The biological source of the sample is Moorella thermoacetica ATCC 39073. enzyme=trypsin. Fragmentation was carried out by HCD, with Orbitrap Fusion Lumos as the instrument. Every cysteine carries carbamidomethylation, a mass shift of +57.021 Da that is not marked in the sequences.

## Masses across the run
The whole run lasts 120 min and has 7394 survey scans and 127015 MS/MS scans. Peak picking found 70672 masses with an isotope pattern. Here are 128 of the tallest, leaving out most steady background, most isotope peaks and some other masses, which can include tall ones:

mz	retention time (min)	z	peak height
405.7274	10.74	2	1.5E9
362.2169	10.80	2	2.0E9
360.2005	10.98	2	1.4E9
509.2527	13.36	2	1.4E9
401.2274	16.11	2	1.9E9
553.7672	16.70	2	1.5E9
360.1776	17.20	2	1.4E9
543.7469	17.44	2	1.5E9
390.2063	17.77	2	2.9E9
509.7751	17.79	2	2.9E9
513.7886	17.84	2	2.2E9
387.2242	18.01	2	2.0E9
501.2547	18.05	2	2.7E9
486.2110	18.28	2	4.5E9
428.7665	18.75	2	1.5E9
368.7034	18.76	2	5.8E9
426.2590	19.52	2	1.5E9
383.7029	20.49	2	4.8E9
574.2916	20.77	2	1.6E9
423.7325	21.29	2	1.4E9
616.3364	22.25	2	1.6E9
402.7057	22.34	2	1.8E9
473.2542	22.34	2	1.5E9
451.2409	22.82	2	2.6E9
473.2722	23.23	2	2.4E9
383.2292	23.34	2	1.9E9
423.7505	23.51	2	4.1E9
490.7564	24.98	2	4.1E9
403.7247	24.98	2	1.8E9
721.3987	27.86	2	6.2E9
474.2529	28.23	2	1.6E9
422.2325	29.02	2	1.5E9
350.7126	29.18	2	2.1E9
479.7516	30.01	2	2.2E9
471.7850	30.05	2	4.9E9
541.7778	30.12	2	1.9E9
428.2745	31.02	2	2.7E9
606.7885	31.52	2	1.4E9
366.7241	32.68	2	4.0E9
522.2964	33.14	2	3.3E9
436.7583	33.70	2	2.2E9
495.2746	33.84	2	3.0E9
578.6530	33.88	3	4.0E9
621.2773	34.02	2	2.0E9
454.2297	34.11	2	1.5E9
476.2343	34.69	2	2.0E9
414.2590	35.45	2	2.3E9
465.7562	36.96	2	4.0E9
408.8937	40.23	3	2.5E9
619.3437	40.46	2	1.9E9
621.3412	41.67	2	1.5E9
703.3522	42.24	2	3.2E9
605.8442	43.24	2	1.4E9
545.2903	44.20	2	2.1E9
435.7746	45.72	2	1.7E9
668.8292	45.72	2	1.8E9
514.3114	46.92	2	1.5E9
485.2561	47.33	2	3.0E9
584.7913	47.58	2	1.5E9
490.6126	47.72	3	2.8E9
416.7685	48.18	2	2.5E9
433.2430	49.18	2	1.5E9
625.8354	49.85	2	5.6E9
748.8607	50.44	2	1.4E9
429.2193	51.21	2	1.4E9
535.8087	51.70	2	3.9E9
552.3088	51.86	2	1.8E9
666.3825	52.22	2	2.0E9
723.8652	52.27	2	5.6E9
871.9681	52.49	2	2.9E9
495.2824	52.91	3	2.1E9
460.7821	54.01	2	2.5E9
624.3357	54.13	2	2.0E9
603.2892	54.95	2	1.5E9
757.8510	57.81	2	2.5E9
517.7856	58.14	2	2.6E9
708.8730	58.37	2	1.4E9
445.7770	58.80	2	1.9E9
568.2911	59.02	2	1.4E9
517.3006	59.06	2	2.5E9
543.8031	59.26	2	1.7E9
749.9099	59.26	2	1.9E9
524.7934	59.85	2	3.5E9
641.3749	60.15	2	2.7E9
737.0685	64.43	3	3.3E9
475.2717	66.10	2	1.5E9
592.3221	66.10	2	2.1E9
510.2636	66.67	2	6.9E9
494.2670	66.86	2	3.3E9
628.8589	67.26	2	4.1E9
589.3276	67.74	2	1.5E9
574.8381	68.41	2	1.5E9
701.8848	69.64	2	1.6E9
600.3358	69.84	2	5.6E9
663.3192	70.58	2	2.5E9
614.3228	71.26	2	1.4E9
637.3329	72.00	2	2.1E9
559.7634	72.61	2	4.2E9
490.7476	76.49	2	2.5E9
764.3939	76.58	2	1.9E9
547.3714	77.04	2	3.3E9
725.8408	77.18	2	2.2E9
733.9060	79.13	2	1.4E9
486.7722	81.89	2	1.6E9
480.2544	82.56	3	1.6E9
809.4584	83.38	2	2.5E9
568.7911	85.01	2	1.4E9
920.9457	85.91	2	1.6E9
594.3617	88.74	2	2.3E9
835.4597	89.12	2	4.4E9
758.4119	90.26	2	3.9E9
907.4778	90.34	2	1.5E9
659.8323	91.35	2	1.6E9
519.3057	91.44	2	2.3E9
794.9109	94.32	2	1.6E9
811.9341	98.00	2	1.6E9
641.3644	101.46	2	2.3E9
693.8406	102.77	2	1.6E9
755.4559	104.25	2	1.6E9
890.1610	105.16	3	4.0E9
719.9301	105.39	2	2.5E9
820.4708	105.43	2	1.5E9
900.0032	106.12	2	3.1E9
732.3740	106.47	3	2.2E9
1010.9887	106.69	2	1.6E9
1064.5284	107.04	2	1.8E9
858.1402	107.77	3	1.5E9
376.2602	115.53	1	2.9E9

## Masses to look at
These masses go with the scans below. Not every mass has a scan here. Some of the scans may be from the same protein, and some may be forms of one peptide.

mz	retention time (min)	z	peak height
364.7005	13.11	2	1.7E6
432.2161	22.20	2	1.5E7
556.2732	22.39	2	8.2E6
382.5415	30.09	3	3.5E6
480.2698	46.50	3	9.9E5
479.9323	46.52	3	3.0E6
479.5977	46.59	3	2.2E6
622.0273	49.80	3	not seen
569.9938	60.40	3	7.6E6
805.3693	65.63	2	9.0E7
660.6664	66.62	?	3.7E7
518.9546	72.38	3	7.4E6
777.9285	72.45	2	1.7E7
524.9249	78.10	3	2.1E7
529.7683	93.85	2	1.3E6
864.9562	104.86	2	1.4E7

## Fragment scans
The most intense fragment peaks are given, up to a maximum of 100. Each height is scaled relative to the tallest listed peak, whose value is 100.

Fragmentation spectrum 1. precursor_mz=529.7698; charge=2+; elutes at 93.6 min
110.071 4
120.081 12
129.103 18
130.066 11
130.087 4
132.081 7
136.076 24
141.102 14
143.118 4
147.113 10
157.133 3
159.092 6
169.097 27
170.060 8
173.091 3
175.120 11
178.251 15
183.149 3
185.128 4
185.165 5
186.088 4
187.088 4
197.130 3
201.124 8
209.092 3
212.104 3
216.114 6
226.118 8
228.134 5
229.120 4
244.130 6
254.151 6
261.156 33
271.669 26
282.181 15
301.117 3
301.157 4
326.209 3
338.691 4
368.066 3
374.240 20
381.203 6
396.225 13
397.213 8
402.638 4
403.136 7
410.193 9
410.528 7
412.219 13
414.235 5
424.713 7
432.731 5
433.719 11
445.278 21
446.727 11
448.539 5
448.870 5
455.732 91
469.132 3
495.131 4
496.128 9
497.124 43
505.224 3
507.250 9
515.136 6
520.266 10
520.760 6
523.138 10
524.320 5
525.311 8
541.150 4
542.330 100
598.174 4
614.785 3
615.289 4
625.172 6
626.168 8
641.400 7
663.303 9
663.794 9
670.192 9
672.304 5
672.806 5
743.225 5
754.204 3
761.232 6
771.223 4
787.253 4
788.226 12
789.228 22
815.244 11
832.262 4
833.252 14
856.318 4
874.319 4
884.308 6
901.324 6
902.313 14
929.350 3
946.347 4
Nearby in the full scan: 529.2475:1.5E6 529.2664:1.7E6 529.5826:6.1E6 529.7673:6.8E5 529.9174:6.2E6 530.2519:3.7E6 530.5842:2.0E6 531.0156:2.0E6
Ranking: unassigned

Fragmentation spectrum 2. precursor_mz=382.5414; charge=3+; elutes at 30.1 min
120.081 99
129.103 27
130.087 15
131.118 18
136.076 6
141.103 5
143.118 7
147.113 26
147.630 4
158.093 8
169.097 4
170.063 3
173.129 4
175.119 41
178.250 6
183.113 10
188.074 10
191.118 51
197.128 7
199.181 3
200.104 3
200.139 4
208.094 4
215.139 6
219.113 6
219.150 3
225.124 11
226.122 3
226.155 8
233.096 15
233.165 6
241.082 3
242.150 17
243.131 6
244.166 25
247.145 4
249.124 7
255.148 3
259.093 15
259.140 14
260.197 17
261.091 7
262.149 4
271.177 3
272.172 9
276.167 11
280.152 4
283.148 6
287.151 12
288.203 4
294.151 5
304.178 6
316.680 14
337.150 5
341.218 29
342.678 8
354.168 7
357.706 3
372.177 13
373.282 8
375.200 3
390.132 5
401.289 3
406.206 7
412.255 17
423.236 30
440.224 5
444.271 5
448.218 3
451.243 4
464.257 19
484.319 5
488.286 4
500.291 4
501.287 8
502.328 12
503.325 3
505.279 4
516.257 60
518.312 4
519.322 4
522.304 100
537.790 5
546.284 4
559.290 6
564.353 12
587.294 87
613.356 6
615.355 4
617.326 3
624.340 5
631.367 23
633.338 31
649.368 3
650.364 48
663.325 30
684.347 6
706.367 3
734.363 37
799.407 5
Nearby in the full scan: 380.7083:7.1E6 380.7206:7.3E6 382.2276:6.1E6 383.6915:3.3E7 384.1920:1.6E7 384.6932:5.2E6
Ranking:
1. AFFRPDAPPK	very high
From: Xanthine dehydrogenase, molybdenum binding subunit apoprotein (Moth_1999, Q2RGZ4)
Annotation:
y1: 147.113
y2: 244.166
y3: 341.218
y4: 412.255
y6: 624.340
y8^2: 464.257
y9^2: 537.790
b2: 219.113
b6: 734.363
y1-H2O: 129.103
y1-NH3: 130.087
y2-H2O: 226.155
a2: 191.118
a6: 706.367
RPDA internal: 440.224
FFR internal: 451.243
FRPD internal: 516.257
F immonium: 120.081

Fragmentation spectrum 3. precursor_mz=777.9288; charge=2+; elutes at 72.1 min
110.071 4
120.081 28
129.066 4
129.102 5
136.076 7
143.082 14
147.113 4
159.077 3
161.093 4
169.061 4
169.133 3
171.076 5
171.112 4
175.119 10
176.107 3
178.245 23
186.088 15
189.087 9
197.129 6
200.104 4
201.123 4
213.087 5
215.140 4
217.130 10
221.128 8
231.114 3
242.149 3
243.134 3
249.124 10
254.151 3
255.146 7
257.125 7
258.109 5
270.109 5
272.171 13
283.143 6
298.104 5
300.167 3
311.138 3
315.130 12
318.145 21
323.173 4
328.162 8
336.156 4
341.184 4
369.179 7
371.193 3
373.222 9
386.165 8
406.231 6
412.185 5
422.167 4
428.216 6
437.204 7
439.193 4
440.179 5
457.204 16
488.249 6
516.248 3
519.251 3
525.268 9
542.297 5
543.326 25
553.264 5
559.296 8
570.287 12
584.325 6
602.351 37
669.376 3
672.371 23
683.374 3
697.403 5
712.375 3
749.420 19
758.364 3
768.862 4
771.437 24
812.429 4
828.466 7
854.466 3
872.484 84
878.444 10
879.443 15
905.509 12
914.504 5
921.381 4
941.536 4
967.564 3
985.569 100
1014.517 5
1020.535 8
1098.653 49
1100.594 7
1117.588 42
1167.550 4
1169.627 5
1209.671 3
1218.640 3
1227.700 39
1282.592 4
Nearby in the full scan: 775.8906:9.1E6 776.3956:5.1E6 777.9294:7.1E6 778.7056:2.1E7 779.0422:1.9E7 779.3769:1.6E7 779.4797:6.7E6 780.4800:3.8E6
Ranking:
1. AAGQEIITVEGLTPR	very high
From: Xanthine dehydrogenase, molybdenum binding subunit apoprotein (Moth_1999, Q2RGZ4)
Annotation:
y1: 175.119
y2: 272.171
y3: 373.222
y5: 543.326
y6: 672.371
y7: 771.437
y8: 872.484
y9: 985.569
y10: 1098.653
y11: 1227.700
b2: 143.082
b3: 200.104
b4: 328.162
b5: 457.204
b6: 570.287
b7: 683.374
y2-NH3: 255.146
y9-H2O: 967.564
y12-H2O^2: 669.376
b4-NH3: 311.138
b5-H2O: 439.193
b5-NH3: 440.179
b6-NH3: 553.264
a4: 300.167
a6: 542.297
AG internal: 129.066
GL internal: 171.112
GQ internal: 186.088
IT-H2O internal: 197.129
TV internal: 201.123
IT internal: 215.140
EI internal: 243.134
AGQ internal: 257.125
QE internal: 258.109
GQE internal: 315.130
QEI internal: 371.193
AGQE internal: 386.165
GQEI internal: 428.216

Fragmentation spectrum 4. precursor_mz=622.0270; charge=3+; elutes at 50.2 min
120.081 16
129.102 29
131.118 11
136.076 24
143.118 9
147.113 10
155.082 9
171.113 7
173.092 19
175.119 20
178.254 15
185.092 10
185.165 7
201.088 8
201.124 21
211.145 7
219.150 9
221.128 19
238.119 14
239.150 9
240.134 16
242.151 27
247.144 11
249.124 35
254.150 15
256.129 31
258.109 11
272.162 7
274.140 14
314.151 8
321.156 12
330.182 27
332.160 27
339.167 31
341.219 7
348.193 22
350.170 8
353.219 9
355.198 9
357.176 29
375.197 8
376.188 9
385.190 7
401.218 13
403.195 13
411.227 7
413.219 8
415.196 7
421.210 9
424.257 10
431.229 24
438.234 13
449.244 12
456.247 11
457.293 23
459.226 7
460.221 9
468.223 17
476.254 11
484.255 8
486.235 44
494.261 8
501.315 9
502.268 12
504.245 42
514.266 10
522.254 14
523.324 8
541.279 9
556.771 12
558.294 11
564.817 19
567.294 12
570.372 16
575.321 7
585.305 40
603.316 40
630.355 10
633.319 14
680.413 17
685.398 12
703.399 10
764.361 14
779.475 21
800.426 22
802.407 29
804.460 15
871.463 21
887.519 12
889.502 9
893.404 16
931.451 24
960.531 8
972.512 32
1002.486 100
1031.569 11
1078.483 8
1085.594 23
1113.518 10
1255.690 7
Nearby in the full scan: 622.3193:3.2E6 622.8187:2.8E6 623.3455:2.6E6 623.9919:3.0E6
Ranking:
1. KQPGVVAVLTADDIPGKR	very high
From: Xanthine dehydrogenase, molybdenum binding subunit apoprotein (Moth_1999, Q2RGZ4)
Annotation:
y1: 175.119
y4: 457.293
y5: 570.372
y6: 685.398
y7: 800.426
y8: 871.463
y9: 972.512
y10: 1085.594
y12: 1255.690
y16^2: 804.460
b7: 680.413
b8: 779.475
b2-H2O: 239.150
b2-NH3: 240.134
b2-H2O^2: 120.081
b5-NH3^2: 247.144
Further peaks fit a co-eluting peptide: IQAEGDEAVGVR, 2+, precursor 622.32. Ions: b2 242.151, y5 501.315, y6 630.355, y8 802.407, y9 931.451, y10 1002.486

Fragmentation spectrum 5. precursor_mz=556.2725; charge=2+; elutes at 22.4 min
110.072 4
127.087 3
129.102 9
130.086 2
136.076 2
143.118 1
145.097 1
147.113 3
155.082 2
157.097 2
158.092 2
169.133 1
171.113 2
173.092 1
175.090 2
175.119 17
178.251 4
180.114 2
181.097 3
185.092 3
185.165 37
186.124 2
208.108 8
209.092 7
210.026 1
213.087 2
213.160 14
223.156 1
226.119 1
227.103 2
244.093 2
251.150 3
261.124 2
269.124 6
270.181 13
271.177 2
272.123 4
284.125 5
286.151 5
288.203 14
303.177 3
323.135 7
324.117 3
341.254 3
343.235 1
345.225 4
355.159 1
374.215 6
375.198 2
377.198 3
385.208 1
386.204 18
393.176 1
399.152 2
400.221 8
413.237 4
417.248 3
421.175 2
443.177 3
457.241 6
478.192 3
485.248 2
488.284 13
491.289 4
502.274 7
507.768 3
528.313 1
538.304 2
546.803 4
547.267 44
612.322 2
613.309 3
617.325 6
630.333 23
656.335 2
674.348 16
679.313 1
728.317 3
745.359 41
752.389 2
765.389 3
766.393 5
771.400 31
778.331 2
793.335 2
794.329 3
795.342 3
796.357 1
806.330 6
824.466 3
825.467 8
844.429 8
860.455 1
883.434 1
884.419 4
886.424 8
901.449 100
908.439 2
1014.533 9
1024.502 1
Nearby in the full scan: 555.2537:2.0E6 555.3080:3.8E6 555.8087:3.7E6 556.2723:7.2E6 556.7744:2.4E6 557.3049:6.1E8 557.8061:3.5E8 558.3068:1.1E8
Ranking:
1. QPDPGEAEIR	very high
From: Xanthine dehydrogenase, molybdenum binding subunit apoprotein (Moth_1999, Q2RGZ4)
Annotation:
y1: 175.119
y2: 288.203
y3: 417.248
y4: 488.284
y5: 617.325
y6: 674.348
y7: 771.400
y7^2: 386.204
y8: 886.424
b2: 226.119
y1-NH3: 158.092
y2-NH3: 271.177
y3-NH3: 400.221
y6-H2O: 656.335
y7-H2O^2: 377.198
b2-H2O: 208.108
b2-NH3: 209.092
b3-H2O: 323.135
b3-NH3: 324.117
b4-NH3: 421.175
b5-NH3: 478.192
b8-H2O: 806.330
parent-H2O^2: 547.267
PGE internal: 284.125
PGEA internal: 355.159
DPGE internal: 399.152

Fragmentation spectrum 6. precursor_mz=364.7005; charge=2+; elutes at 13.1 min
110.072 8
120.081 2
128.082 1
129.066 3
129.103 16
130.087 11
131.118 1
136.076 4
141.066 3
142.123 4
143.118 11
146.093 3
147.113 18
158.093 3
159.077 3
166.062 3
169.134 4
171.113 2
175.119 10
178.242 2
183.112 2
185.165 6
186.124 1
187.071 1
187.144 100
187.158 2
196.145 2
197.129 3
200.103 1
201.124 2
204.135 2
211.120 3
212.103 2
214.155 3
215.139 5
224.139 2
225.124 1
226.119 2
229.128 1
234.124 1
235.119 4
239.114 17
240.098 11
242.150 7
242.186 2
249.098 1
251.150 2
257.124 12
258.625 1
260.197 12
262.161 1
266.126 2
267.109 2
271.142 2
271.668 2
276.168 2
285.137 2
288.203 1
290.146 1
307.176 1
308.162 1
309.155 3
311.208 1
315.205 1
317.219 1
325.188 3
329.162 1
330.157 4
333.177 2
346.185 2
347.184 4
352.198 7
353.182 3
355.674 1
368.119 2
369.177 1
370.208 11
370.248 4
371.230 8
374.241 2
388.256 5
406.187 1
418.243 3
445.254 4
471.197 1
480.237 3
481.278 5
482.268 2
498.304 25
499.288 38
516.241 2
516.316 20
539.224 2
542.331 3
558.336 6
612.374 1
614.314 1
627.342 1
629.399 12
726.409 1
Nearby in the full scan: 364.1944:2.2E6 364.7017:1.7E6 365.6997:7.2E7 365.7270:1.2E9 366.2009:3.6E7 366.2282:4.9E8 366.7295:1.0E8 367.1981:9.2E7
Ranking:
1. GEPAGLGK	moderate
From: Xanthine dehydrogenase, molybdenum binding subunit apoprotein (Moth_1999, Q2RGZ4), if the peptide is right
Annotation:
y1: 147.113
y2: 204.135
y3: 317.219
y4: 374.241
y6: 542.331
y6^2: 271.668
b2: 187.071
y1-H2O: 129.103
y1-NH3: 130.087
y2-H2O: 186.124
a2: 159.077

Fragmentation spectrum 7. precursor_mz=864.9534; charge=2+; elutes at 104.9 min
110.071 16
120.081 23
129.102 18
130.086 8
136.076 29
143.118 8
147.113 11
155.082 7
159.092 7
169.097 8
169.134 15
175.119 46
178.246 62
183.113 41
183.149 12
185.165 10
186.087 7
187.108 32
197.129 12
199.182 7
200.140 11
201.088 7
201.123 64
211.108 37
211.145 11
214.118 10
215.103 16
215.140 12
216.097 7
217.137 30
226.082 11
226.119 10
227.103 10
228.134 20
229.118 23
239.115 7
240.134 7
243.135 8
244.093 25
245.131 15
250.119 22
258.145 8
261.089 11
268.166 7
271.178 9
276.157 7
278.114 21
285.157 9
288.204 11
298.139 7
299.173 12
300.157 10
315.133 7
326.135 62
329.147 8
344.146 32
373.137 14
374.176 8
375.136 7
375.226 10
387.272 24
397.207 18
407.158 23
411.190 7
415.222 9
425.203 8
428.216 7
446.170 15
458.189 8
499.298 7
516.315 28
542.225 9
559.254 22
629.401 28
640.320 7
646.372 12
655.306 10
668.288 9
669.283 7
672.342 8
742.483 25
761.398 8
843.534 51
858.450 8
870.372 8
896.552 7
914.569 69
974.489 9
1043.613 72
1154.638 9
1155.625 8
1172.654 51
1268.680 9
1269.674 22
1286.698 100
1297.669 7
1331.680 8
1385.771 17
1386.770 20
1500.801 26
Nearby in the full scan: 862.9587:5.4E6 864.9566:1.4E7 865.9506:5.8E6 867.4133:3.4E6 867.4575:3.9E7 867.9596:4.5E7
Ranking:
1. EVDVNEEATLLEVLR	very high
From: Xanthine dehydrogenase, molybdenum binding subunit apoprotein (Moth_1999, Q2RGZ4)
Annotation:
y1: 175.119
y2: 288.204
y3: 387.272
y4: 516.315
y5: 629.401
y6: 742.483
y7: 843.534
y8: 914.569
y9: 1043.613
y10: 1172.654
y11: 1286.698
y12: 1385.771
y13: 1500.801
b2: 229.118
b3: 344.146
y2-NH3: 271.178
y8-H2O: 896.552
y10-H2O: 1154.638
y10-NH3: 1155.625
y11-H2O: 1268.680
y11-NH3: 1269.674
b2-H2O: 211.108
b3-H2O: 326.135
b4-H2O: 425.203
b6-H2O: 668.288
a2: 201.123
VD-CO internal: 187.108
TL-H2O internal: 197.129
EA internal: 201.088
VN internal: 214.118
VD internal: 215.103
TL internal: 215.140
NE-CO internal: 216.097
NE-H2O internal: 226.082
LE internal: 243.135
NE internal: 244.093
DVN internal: 329.147
NEE internal: 373.137
EATL internal: 415.222
VDVN internal: 428.216
DVNE internal: 458.189
y12 isotope: 1386.770

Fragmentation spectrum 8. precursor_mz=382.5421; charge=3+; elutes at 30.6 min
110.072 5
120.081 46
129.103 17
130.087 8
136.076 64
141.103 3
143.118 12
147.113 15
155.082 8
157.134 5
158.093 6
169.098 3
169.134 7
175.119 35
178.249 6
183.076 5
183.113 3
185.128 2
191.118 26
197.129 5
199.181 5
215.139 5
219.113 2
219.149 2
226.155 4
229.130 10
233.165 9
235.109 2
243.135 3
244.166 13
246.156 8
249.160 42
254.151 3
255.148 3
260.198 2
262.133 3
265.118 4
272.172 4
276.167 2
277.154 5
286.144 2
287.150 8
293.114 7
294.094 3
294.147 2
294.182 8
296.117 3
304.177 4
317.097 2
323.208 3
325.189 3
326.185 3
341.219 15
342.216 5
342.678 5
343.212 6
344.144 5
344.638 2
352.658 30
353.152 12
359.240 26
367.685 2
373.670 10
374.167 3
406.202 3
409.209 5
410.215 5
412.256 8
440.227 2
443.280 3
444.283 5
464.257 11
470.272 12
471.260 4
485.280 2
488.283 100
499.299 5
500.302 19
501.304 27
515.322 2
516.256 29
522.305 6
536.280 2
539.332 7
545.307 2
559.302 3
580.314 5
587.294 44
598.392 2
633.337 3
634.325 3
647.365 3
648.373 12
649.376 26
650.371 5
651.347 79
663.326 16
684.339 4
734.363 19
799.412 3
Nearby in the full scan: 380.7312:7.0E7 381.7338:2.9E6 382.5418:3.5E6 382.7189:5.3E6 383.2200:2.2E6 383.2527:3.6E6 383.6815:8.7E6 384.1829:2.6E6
Same precursor as scan 2 and at about the same time. Shared peaks include scan 2's b2, b6, y1, y2, y3, y4 and y8^2.
Ranking:
1. AFFRPDAPPK	very high
From: Xanthine dehydrogenase, molybdenum binding subunit apoprotein (Moth_1999, Q2RGZ4)
Annotation:
y1: 147.113
y2: 244.166
y3: 341.219
y4: 412.256
y8^2: 464.257
b2: 219.113
b6: 734.363
b6^2: 367.685
y1-H2O: 129.103
y1-NH3: 130.087
y2-H2O: 226.155
y3-H2O: 323.208
a2: 191.118
F immonium: 120.081

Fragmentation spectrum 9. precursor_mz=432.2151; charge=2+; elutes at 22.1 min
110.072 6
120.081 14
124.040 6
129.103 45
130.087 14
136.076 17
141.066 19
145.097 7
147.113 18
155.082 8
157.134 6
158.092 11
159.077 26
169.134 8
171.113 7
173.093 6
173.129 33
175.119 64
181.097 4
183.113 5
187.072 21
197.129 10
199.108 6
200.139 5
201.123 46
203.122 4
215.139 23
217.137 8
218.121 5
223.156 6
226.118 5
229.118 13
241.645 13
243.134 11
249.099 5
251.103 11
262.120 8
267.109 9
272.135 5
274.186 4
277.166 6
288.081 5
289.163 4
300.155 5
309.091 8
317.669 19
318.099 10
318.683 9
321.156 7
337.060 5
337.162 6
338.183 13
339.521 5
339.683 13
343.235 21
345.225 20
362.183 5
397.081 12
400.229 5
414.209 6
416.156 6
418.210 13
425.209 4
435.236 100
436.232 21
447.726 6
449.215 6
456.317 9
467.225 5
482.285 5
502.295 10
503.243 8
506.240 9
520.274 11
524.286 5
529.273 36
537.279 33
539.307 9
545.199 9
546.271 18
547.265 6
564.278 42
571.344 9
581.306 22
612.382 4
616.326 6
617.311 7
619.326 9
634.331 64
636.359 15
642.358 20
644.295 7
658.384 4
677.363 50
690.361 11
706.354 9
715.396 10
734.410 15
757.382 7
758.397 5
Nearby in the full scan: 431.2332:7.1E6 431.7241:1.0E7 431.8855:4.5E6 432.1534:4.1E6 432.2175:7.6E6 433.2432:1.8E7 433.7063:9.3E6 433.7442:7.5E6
Ranking:
1. GEIEPYR	very high
From: Xanthine dehydrogenase, molybdenum binding subunit apoprotein (Moth_1999, Q2RGZ4)
Annotation:
y1: 175.119
y2: 338.183
y3: 435.236
y4: 564.278
y5: 677.363
b2: 187.072
b3: 300.155
y1-NH3: 158.092
y2-NH3: 321.156
y3-NH3: 418.210
y4-H2O: 546.271
a2: 159.077
Y immonium: 136.076
Further peaks fit a co-eluting peptide: KYDLPVK, 2+, precursor 431.76. Ions: y1 147.113, y3 343.235, y4 456.317, b4 520.274, y5 571.344, y6 734.410

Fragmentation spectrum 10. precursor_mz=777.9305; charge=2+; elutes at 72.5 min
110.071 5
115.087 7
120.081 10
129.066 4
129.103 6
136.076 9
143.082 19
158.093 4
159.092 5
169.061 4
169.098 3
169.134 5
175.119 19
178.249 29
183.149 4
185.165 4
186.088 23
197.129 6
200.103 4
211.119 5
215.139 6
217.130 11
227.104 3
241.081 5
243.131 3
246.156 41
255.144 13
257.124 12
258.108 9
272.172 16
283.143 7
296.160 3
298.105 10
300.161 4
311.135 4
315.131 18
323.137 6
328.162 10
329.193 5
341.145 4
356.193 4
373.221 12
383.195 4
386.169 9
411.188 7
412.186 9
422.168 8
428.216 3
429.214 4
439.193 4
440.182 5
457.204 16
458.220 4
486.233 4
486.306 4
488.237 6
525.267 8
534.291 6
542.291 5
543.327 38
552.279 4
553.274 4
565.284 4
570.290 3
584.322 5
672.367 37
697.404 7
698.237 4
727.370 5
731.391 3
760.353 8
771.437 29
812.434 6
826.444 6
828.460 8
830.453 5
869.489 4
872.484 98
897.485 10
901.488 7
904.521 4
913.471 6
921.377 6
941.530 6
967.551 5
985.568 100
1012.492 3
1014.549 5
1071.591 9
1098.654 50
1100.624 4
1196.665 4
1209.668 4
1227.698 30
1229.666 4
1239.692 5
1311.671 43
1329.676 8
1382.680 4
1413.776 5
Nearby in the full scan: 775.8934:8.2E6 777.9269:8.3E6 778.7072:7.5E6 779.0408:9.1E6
The same precursor as scan 3 and at about the same time. The peaks in common include scan 3's y3, y5, y6, y7, y8, y9, y10 and y11.
Ranking:
1. AAGQEIITVEGLTPR	very high
From: Xanthine dehydrogenase, molybdenum binding subunit apoprotein (Moth_1999, Q2RGZ4)
Annotation:
y1: 175.119
y2: 272.172
y3: 373.221
y4: 486.306
y5: 543.327
y6: 672.367
y7: 771.437
y8: 872.484
y9: 985.568
y10: 1098.654
y11: 1227.698
b2: 143.082
b3: 200.103
b4: 328.162
b5: 457.204
b6: 570.290
y1-NH3: 158.093
y2-NH3: 255.144
y3-NH3: 356.193
y9-H2O: 967.551
b4-NH3: 311.135
b5-H2O: 439.193
b5-NH3: 440.182
b6-H2O: 552.279
a2: 115.087
a6: 542.291
AG internal: 129.066
GQ internal: 186.088
IT-H2O internal: 197.129
IT internal: 215.139
AGQ internal: 257.124
QE internal: 258.108
GQE internal: 315.131
AGQE internal: 386.169
GQEI internal: 428.216
Further peaks fit a co-eluting peptide: FYSAEHGEIASGATTDIYFVR, 3+, precursor 778.71. Ions: y4 584.322, y5 697.404, y6 812.434, b8 921.377

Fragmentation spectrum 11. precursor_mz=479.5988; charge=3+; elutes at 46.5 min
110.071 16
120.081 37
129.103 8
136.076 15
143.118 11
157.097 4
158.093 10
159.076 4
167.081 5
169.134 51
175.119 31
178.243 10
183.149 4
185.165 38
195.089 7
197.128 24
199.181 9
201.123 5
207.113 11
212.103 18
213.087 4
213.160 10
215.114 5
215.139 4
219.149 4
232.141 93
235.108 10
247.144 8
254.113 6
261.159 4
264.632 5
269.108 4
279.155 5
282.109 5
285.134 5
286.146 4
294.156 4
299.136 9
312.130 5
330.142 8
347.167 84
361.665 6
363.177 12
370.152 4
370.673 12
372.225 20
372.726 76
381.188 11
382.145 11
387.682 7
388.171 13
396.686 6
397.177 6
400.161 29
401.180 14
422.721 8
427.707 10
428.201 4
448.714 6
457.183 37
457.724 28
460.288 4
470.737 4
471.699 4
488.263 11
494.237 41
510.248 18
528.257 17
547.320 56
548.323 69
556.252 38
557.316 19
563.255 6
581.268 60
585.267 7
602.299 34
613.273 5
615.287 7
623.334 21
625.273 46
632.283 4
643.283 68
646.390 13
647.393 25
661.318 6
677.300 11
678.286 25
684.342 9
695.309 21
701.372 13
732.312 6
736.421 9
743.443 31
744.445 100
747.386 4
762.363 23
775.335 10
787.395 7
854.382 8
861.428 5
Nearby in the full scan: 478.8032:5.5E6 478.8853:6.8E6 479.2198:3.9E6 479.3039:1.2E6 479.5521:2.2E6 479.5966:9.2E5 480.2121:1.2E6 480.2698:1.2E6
Ranking:
1. MHLQLLVNGQQR	high
From: Xanthine dehydrogenase, molybdenum binding subunit apoprotein (Moth_1999, Q2RGZ4)
Annotation:
y1: 175.119
y4: 488.263
y5: 602.299
y6: 701.372
b2: 269.108
b4: 510.248
b5: 623.334
b6: 736.421
y1-NH3: 158.093
y5-NH3: 585.267
y6-NH3: 684.342
H immonium: 110.071
Further peaks fit a co-eluting peptide: DFHGVSPNSFDGR, 3+, precursor 478.89. Ions: y2 232.141, y3 347.167, b3 400.161, b4 457.183, y4 494.237, b5 556.252, y5 581.268, b6 643.283, y6 695.309, b8 854.382

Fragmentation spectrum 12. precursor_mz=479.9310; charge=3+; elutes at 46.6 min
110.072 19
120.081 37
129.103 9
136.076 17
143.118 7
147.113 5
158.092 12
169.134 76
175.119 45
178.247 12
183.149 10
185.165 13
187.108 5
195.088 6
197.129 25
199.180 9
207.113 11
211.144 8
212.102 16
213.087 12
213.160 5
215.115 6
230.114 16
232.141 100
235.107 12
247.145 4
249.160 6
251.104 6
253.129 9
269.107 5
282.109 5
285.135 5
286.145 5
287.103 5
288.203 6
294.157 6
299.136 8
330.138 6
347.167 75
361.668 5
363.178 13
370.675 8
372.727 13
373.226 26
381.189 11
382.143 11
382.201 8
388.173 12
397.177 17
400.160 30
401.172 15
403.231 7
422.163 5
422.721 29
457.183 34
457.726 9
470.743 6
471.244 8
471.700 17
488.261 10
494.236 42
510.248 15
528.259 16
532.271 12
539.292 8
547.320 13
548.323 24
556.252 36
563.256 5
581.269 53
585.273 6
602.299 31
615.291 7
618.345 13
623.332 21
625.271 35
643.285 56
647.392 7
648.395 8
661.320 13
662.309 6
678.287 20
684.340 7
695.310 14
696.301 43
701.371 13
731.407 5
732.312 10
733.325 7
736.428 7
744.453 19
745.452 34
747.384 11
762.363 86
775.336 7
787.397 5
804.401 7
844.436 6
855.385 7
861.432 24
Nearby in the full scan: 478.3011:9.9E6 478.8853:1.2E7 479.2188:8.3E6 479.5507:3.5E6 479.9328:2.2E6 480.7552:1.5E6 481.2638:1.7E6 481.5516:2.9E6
Ranking:
1. MHLQLLVNGQQR at M+1	high
From: Xanthine dehydrogenase, molybdenum binding subunit apoprotein (Moth_1999, Q2RGZ4)
Annotation:
y1: 175.119
y4: 488.261
y5: 602.299
y6: 701.371
b2: 269.107
b4: 510.248
b5: 623.332
b6: 736.428
y1-NH3: 158.092
y5-NH3: 585.273
y6-NH3: 684.340
H immonium: 110.072

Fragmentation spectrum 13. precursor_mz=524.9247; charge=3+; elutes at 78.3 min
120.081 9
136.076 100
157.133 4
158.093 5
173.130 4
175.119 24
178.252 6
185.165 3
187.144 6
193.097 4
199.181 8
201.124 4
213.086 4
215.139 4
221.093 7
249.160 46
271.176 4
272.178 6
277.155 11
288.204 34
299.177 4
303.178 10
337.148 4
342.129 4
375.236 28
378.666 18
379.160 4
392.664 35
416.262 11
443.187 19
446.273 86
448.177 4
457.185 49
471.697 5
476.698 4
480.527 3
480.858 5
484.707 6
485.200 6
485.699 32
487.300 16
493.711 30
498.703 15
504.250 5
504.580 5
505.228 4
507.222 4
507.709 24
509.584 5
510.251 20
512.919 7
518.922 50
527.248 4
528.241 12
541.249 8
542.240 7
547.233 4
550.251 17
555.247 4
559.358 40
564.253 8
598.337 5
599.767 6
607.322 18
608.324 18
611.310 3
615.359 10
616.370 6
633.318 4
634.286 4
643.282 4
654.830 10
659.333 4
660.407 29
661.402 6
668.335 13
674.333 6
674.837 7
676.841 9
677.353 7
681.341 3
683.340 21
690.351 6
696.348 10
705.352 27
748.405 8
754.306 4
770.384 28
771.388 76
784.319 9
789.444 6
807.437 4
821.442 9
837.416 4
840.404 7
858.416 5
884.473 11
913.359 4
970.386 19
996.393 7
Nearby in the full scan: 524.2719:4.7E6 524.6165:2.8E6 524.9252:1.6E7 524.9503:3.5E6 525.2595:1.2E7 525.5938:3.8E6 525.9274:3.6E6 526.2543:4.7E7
Ranking: none found
Part of the spectrum fits: FDFHPLTVQAIAGR, 3+, precursor 524.62. Ions: y1 175.119, y3 303.178, y4 416.262, y5 487.300, b4 547.233, y6 615.359, b7 858.416

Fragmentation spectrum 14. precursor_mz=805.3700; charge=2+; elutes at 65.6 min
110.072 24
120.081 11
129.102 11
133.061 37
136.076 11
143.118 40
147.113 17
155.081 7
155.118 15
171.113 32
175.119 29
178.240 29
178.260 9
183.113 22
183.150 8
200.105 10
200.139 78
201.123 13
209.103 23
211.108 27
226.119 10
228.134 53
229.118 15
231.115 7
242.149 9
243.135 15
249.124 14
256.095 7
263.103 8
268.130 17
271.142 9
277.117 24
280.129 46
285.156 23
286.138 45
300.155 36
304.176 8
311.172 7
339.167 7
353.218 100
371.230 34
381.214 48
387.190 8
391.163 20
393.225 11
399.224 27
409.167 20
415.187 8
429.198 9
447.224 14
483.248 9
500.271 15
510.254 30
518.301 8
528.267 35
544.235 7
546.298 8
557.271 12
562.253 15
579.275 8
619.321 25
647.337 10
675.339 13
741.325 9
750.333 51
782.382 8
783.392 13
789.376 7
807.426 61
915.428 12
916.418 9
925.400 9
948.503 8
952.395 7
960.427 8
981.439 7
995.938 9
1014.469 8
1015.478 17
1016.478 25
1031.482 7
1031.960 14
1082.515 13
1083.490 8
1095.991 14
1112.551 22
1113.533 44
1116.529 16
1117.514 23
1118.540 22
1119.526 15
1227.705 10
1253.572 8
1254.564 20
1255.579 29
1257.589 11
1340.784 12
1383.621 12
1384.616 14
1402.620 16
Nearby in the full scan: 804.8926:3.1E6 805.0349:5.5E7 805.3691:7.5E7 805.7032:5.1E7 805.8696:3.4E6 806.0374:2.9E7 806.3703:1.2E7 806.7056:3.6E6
Ranking: not identified
Part of the spectrum fits: NLGAAAAGENYEHTTMYPEFAR, 3+, precursor 805.04. Ions: y1 175.119, b2 228.134, b3 285.156, y3 393.225, y5 619.321, y6 782.382, y8 1014.469

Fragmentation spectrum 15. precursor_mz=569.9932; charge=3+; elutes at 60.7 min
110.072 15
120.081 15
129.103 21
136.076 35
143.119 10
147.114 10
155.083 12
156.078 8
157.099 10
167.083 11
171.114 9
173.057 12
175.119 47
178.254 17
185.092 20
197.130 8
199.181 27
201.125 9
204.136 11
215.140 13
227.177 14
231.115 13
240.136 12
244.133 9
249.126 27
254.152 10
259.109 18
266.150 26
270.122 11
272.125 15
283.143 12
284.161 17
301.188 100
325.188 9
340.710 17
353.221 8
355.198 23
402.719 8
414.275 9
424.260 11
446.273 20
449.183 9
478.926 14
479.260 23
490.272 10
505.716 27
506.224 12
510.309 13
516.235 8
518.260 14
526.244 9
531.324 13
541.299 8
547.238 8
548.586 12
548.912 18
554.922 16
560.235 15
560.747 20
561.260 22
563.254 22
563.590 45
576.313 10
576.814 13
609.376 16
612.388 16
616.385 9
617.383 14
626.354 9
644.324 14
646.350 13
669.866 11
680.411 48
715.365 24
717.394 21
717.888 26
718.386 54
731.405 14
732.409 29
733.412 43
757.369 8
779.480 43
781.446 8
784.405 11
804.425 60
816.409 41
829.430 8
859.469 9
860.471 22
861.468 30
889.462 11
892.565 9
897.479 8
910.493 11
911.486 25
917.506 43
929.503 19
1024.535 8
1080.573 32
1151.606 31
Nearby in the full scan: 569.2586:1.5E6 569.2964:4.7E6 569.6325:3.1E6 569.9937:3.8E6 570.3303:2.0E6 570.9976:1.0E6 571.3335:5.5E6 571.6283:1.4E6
Compared with scan 4, this peptide measures about 156.10 Da lighter. The peaks in common include that scan's b7 and b8. Shifted by that mass: that scan's y4 to 301.188 (y3 here), y5 to 414.275 (y4 here), y7 to 644.324 (y6 here), y8 to 715.365 (y7 here), y9 to 816.409 (y8 here).
Ranking:
1. KQPGVVAVLTADDIPGK	very high
From: Xanthine dehydrogenase, molybdenum binding subunit apoprotein (Moth_1999, Q2RGZ4)
Annotation:
y1: 147.114
y2: 204.136
y3: 301.188
y4: 414.275
y6: 644.324
y7: 715.365
y8: 816.409
y9: 929.503
b5: 510.309
b6: 609.376
b7: 680.411
b7^2: 340.710
b8: 779.480
b9: 892.565
b16^2: 781.446
y1-H2O: 129.103
y3-NH3: 284.161
y9-H2O: 911.486
y11-H2O^2: 541.299
y15-H2O^2: 717.394
y15-NH3^2: 717.888
b2-NH3: 240.136
PGV internal: 254.152
QPG internal: 283.143
PGVV internal: 353.221
PGVVA internal: 424.260
Further peaks fit a co-eluting peptide: DGVPSVAYLSADEVKR, 3+, precursor 569.30. Ions: b2 173.057, y1 175.119, b3 272.125, y4 531.324, y5 646.350, y7 804.425, y8 917.506, y9 1080.573, y10 1151.606

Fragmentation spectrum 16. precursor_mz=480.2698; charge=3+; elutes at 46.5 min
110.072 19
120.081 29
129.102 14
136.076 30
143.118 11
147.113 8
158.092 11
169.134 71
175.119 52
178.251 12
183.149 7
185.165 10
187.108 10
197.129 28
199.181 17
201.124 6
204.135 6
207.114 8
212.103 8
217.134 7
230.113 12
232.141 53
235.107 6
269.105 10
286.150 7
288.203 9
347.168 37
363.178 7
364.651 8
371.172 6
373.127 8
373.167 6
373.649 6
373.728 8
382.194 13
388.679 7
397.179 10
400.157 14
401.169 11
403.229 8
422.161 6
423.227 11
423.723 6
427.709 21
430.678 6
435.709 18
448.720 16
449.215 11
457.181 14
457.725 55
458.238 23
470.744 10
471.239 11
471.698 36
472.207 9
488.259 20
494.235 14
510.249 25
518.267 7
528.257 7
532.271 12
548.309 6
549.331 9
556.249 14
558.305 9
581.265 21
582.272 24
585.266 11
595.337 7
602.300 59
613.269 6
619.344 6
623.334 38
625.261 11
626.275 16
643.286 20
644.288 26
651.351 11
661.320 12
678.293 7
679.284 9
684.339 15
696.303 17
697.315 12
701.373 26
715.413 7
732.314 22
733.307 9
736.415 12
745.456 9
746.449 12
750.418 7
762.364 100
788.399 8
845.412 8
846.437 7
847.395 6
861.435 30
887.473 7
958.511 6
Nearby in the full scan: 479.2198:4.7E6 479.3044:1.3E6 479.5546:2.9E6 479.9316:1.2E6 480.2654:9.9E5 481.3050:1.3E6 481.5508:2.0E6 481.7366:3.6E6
Ranking:
1. MHLQLLVNGQQR at M+2	very high
From: Xanthine dehydrogenase, molybdenum binding subunit apoprotein (Moth_1999, Q2RGZ4)
Annotation:
y1: 175.119
y4: 488.259
y5: 602.300
y6: 701.373
b2: 269.105
b3: 382.194
b4: 510.249
b5: 623.334
b6: 736.415
y1-NH3: 158.092
y2-NH3: 286.150
y4-NH3: 471.239
y5-NH3: 585.266
y6-NH3: 684.339
a5: 595.337
H immonium: 110.072

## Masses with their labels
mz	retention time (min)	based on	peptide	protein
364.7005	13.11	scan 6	GEPAGLGK (uncertain)	Xanthine dehydrogenase, molybdenum binding subunit apoprotein (Q2RGZ4), if the peptide is right
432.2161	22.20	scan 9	GEIEPYR	Xanthine dehydrogenase, molybdenum binding subunit apoprotein (Q2RGZ4)
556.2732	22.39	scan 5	QPDPGEAEIR	Xanthine dehydrogenase, molybdenum binding subunit apoprotein (Q2RGZ4)
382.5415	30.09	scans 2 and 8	AFFRPDAPPK	Xanthine dehydrogenase, molybdenum binding subunit apoprotein (Q2RGZ4)
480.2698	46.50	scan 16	MHLQLLVNGQQR at M+2	Xanthine dehydrogenase, molybdenum binding subunit apoprotein (Q2RGZ4)
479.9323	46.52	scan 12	MHLQLLVNGQQR at M+1	Xanthine dehydrogenase, molybdenum binding subunit apoprotein (Q2RGZ4)
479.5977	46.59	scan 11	MHLQLLVNGQQR	Xanthine dehydrogenase, molybdenum binding subunit apoprotein (Q2RGZ4)
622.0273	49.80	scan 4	KQPGVVAVLTADDIPGKR	Xanthine dehydrogenase, molybdenum binding subunit apoprotein (Q2RGZ4)
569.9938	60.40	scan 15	KQPGVVAVLTADDIPGK	Xanthine dehydrogenase, molybdenum binding subunit apoprotein (Q2RGZ4)
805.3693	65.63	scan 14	no label	-
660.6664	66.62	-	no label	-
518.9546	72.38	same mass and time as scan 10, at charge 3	AAGQEIITVEGLTPR	Xanthine dehydrogenase, molybdenum binding subunit apoprotein (Q2RGZ4)
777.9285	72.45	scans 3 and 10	AAGQEIITVEGLTPR	Xanthine dehydrogenase, molybdenum binding subunit apoprotein (Q2RGZ4)
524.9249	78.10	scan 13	no label	-
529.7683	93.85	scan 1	no label	-
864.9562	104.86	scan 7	EVDVNEEATLLEVLR	Xanthine dehydrogenase, molybdenum binding subunit apoprotein (Q2RGZ4)

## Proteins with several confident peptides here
- Scans 2, 3, 4, 5, 7, 8, 9, 10, 11, 12, 15 and 16: 8 peptides of Xanthine dehydrogenase, molybdenum binding subunit apoprotein (Moth_1999, Q2RGZ4). These scans cover residues 1-27, 66-80, 115-124, 153-159, 168-177 and 218-235 of its 853 residues. Scan 6 may belong here too.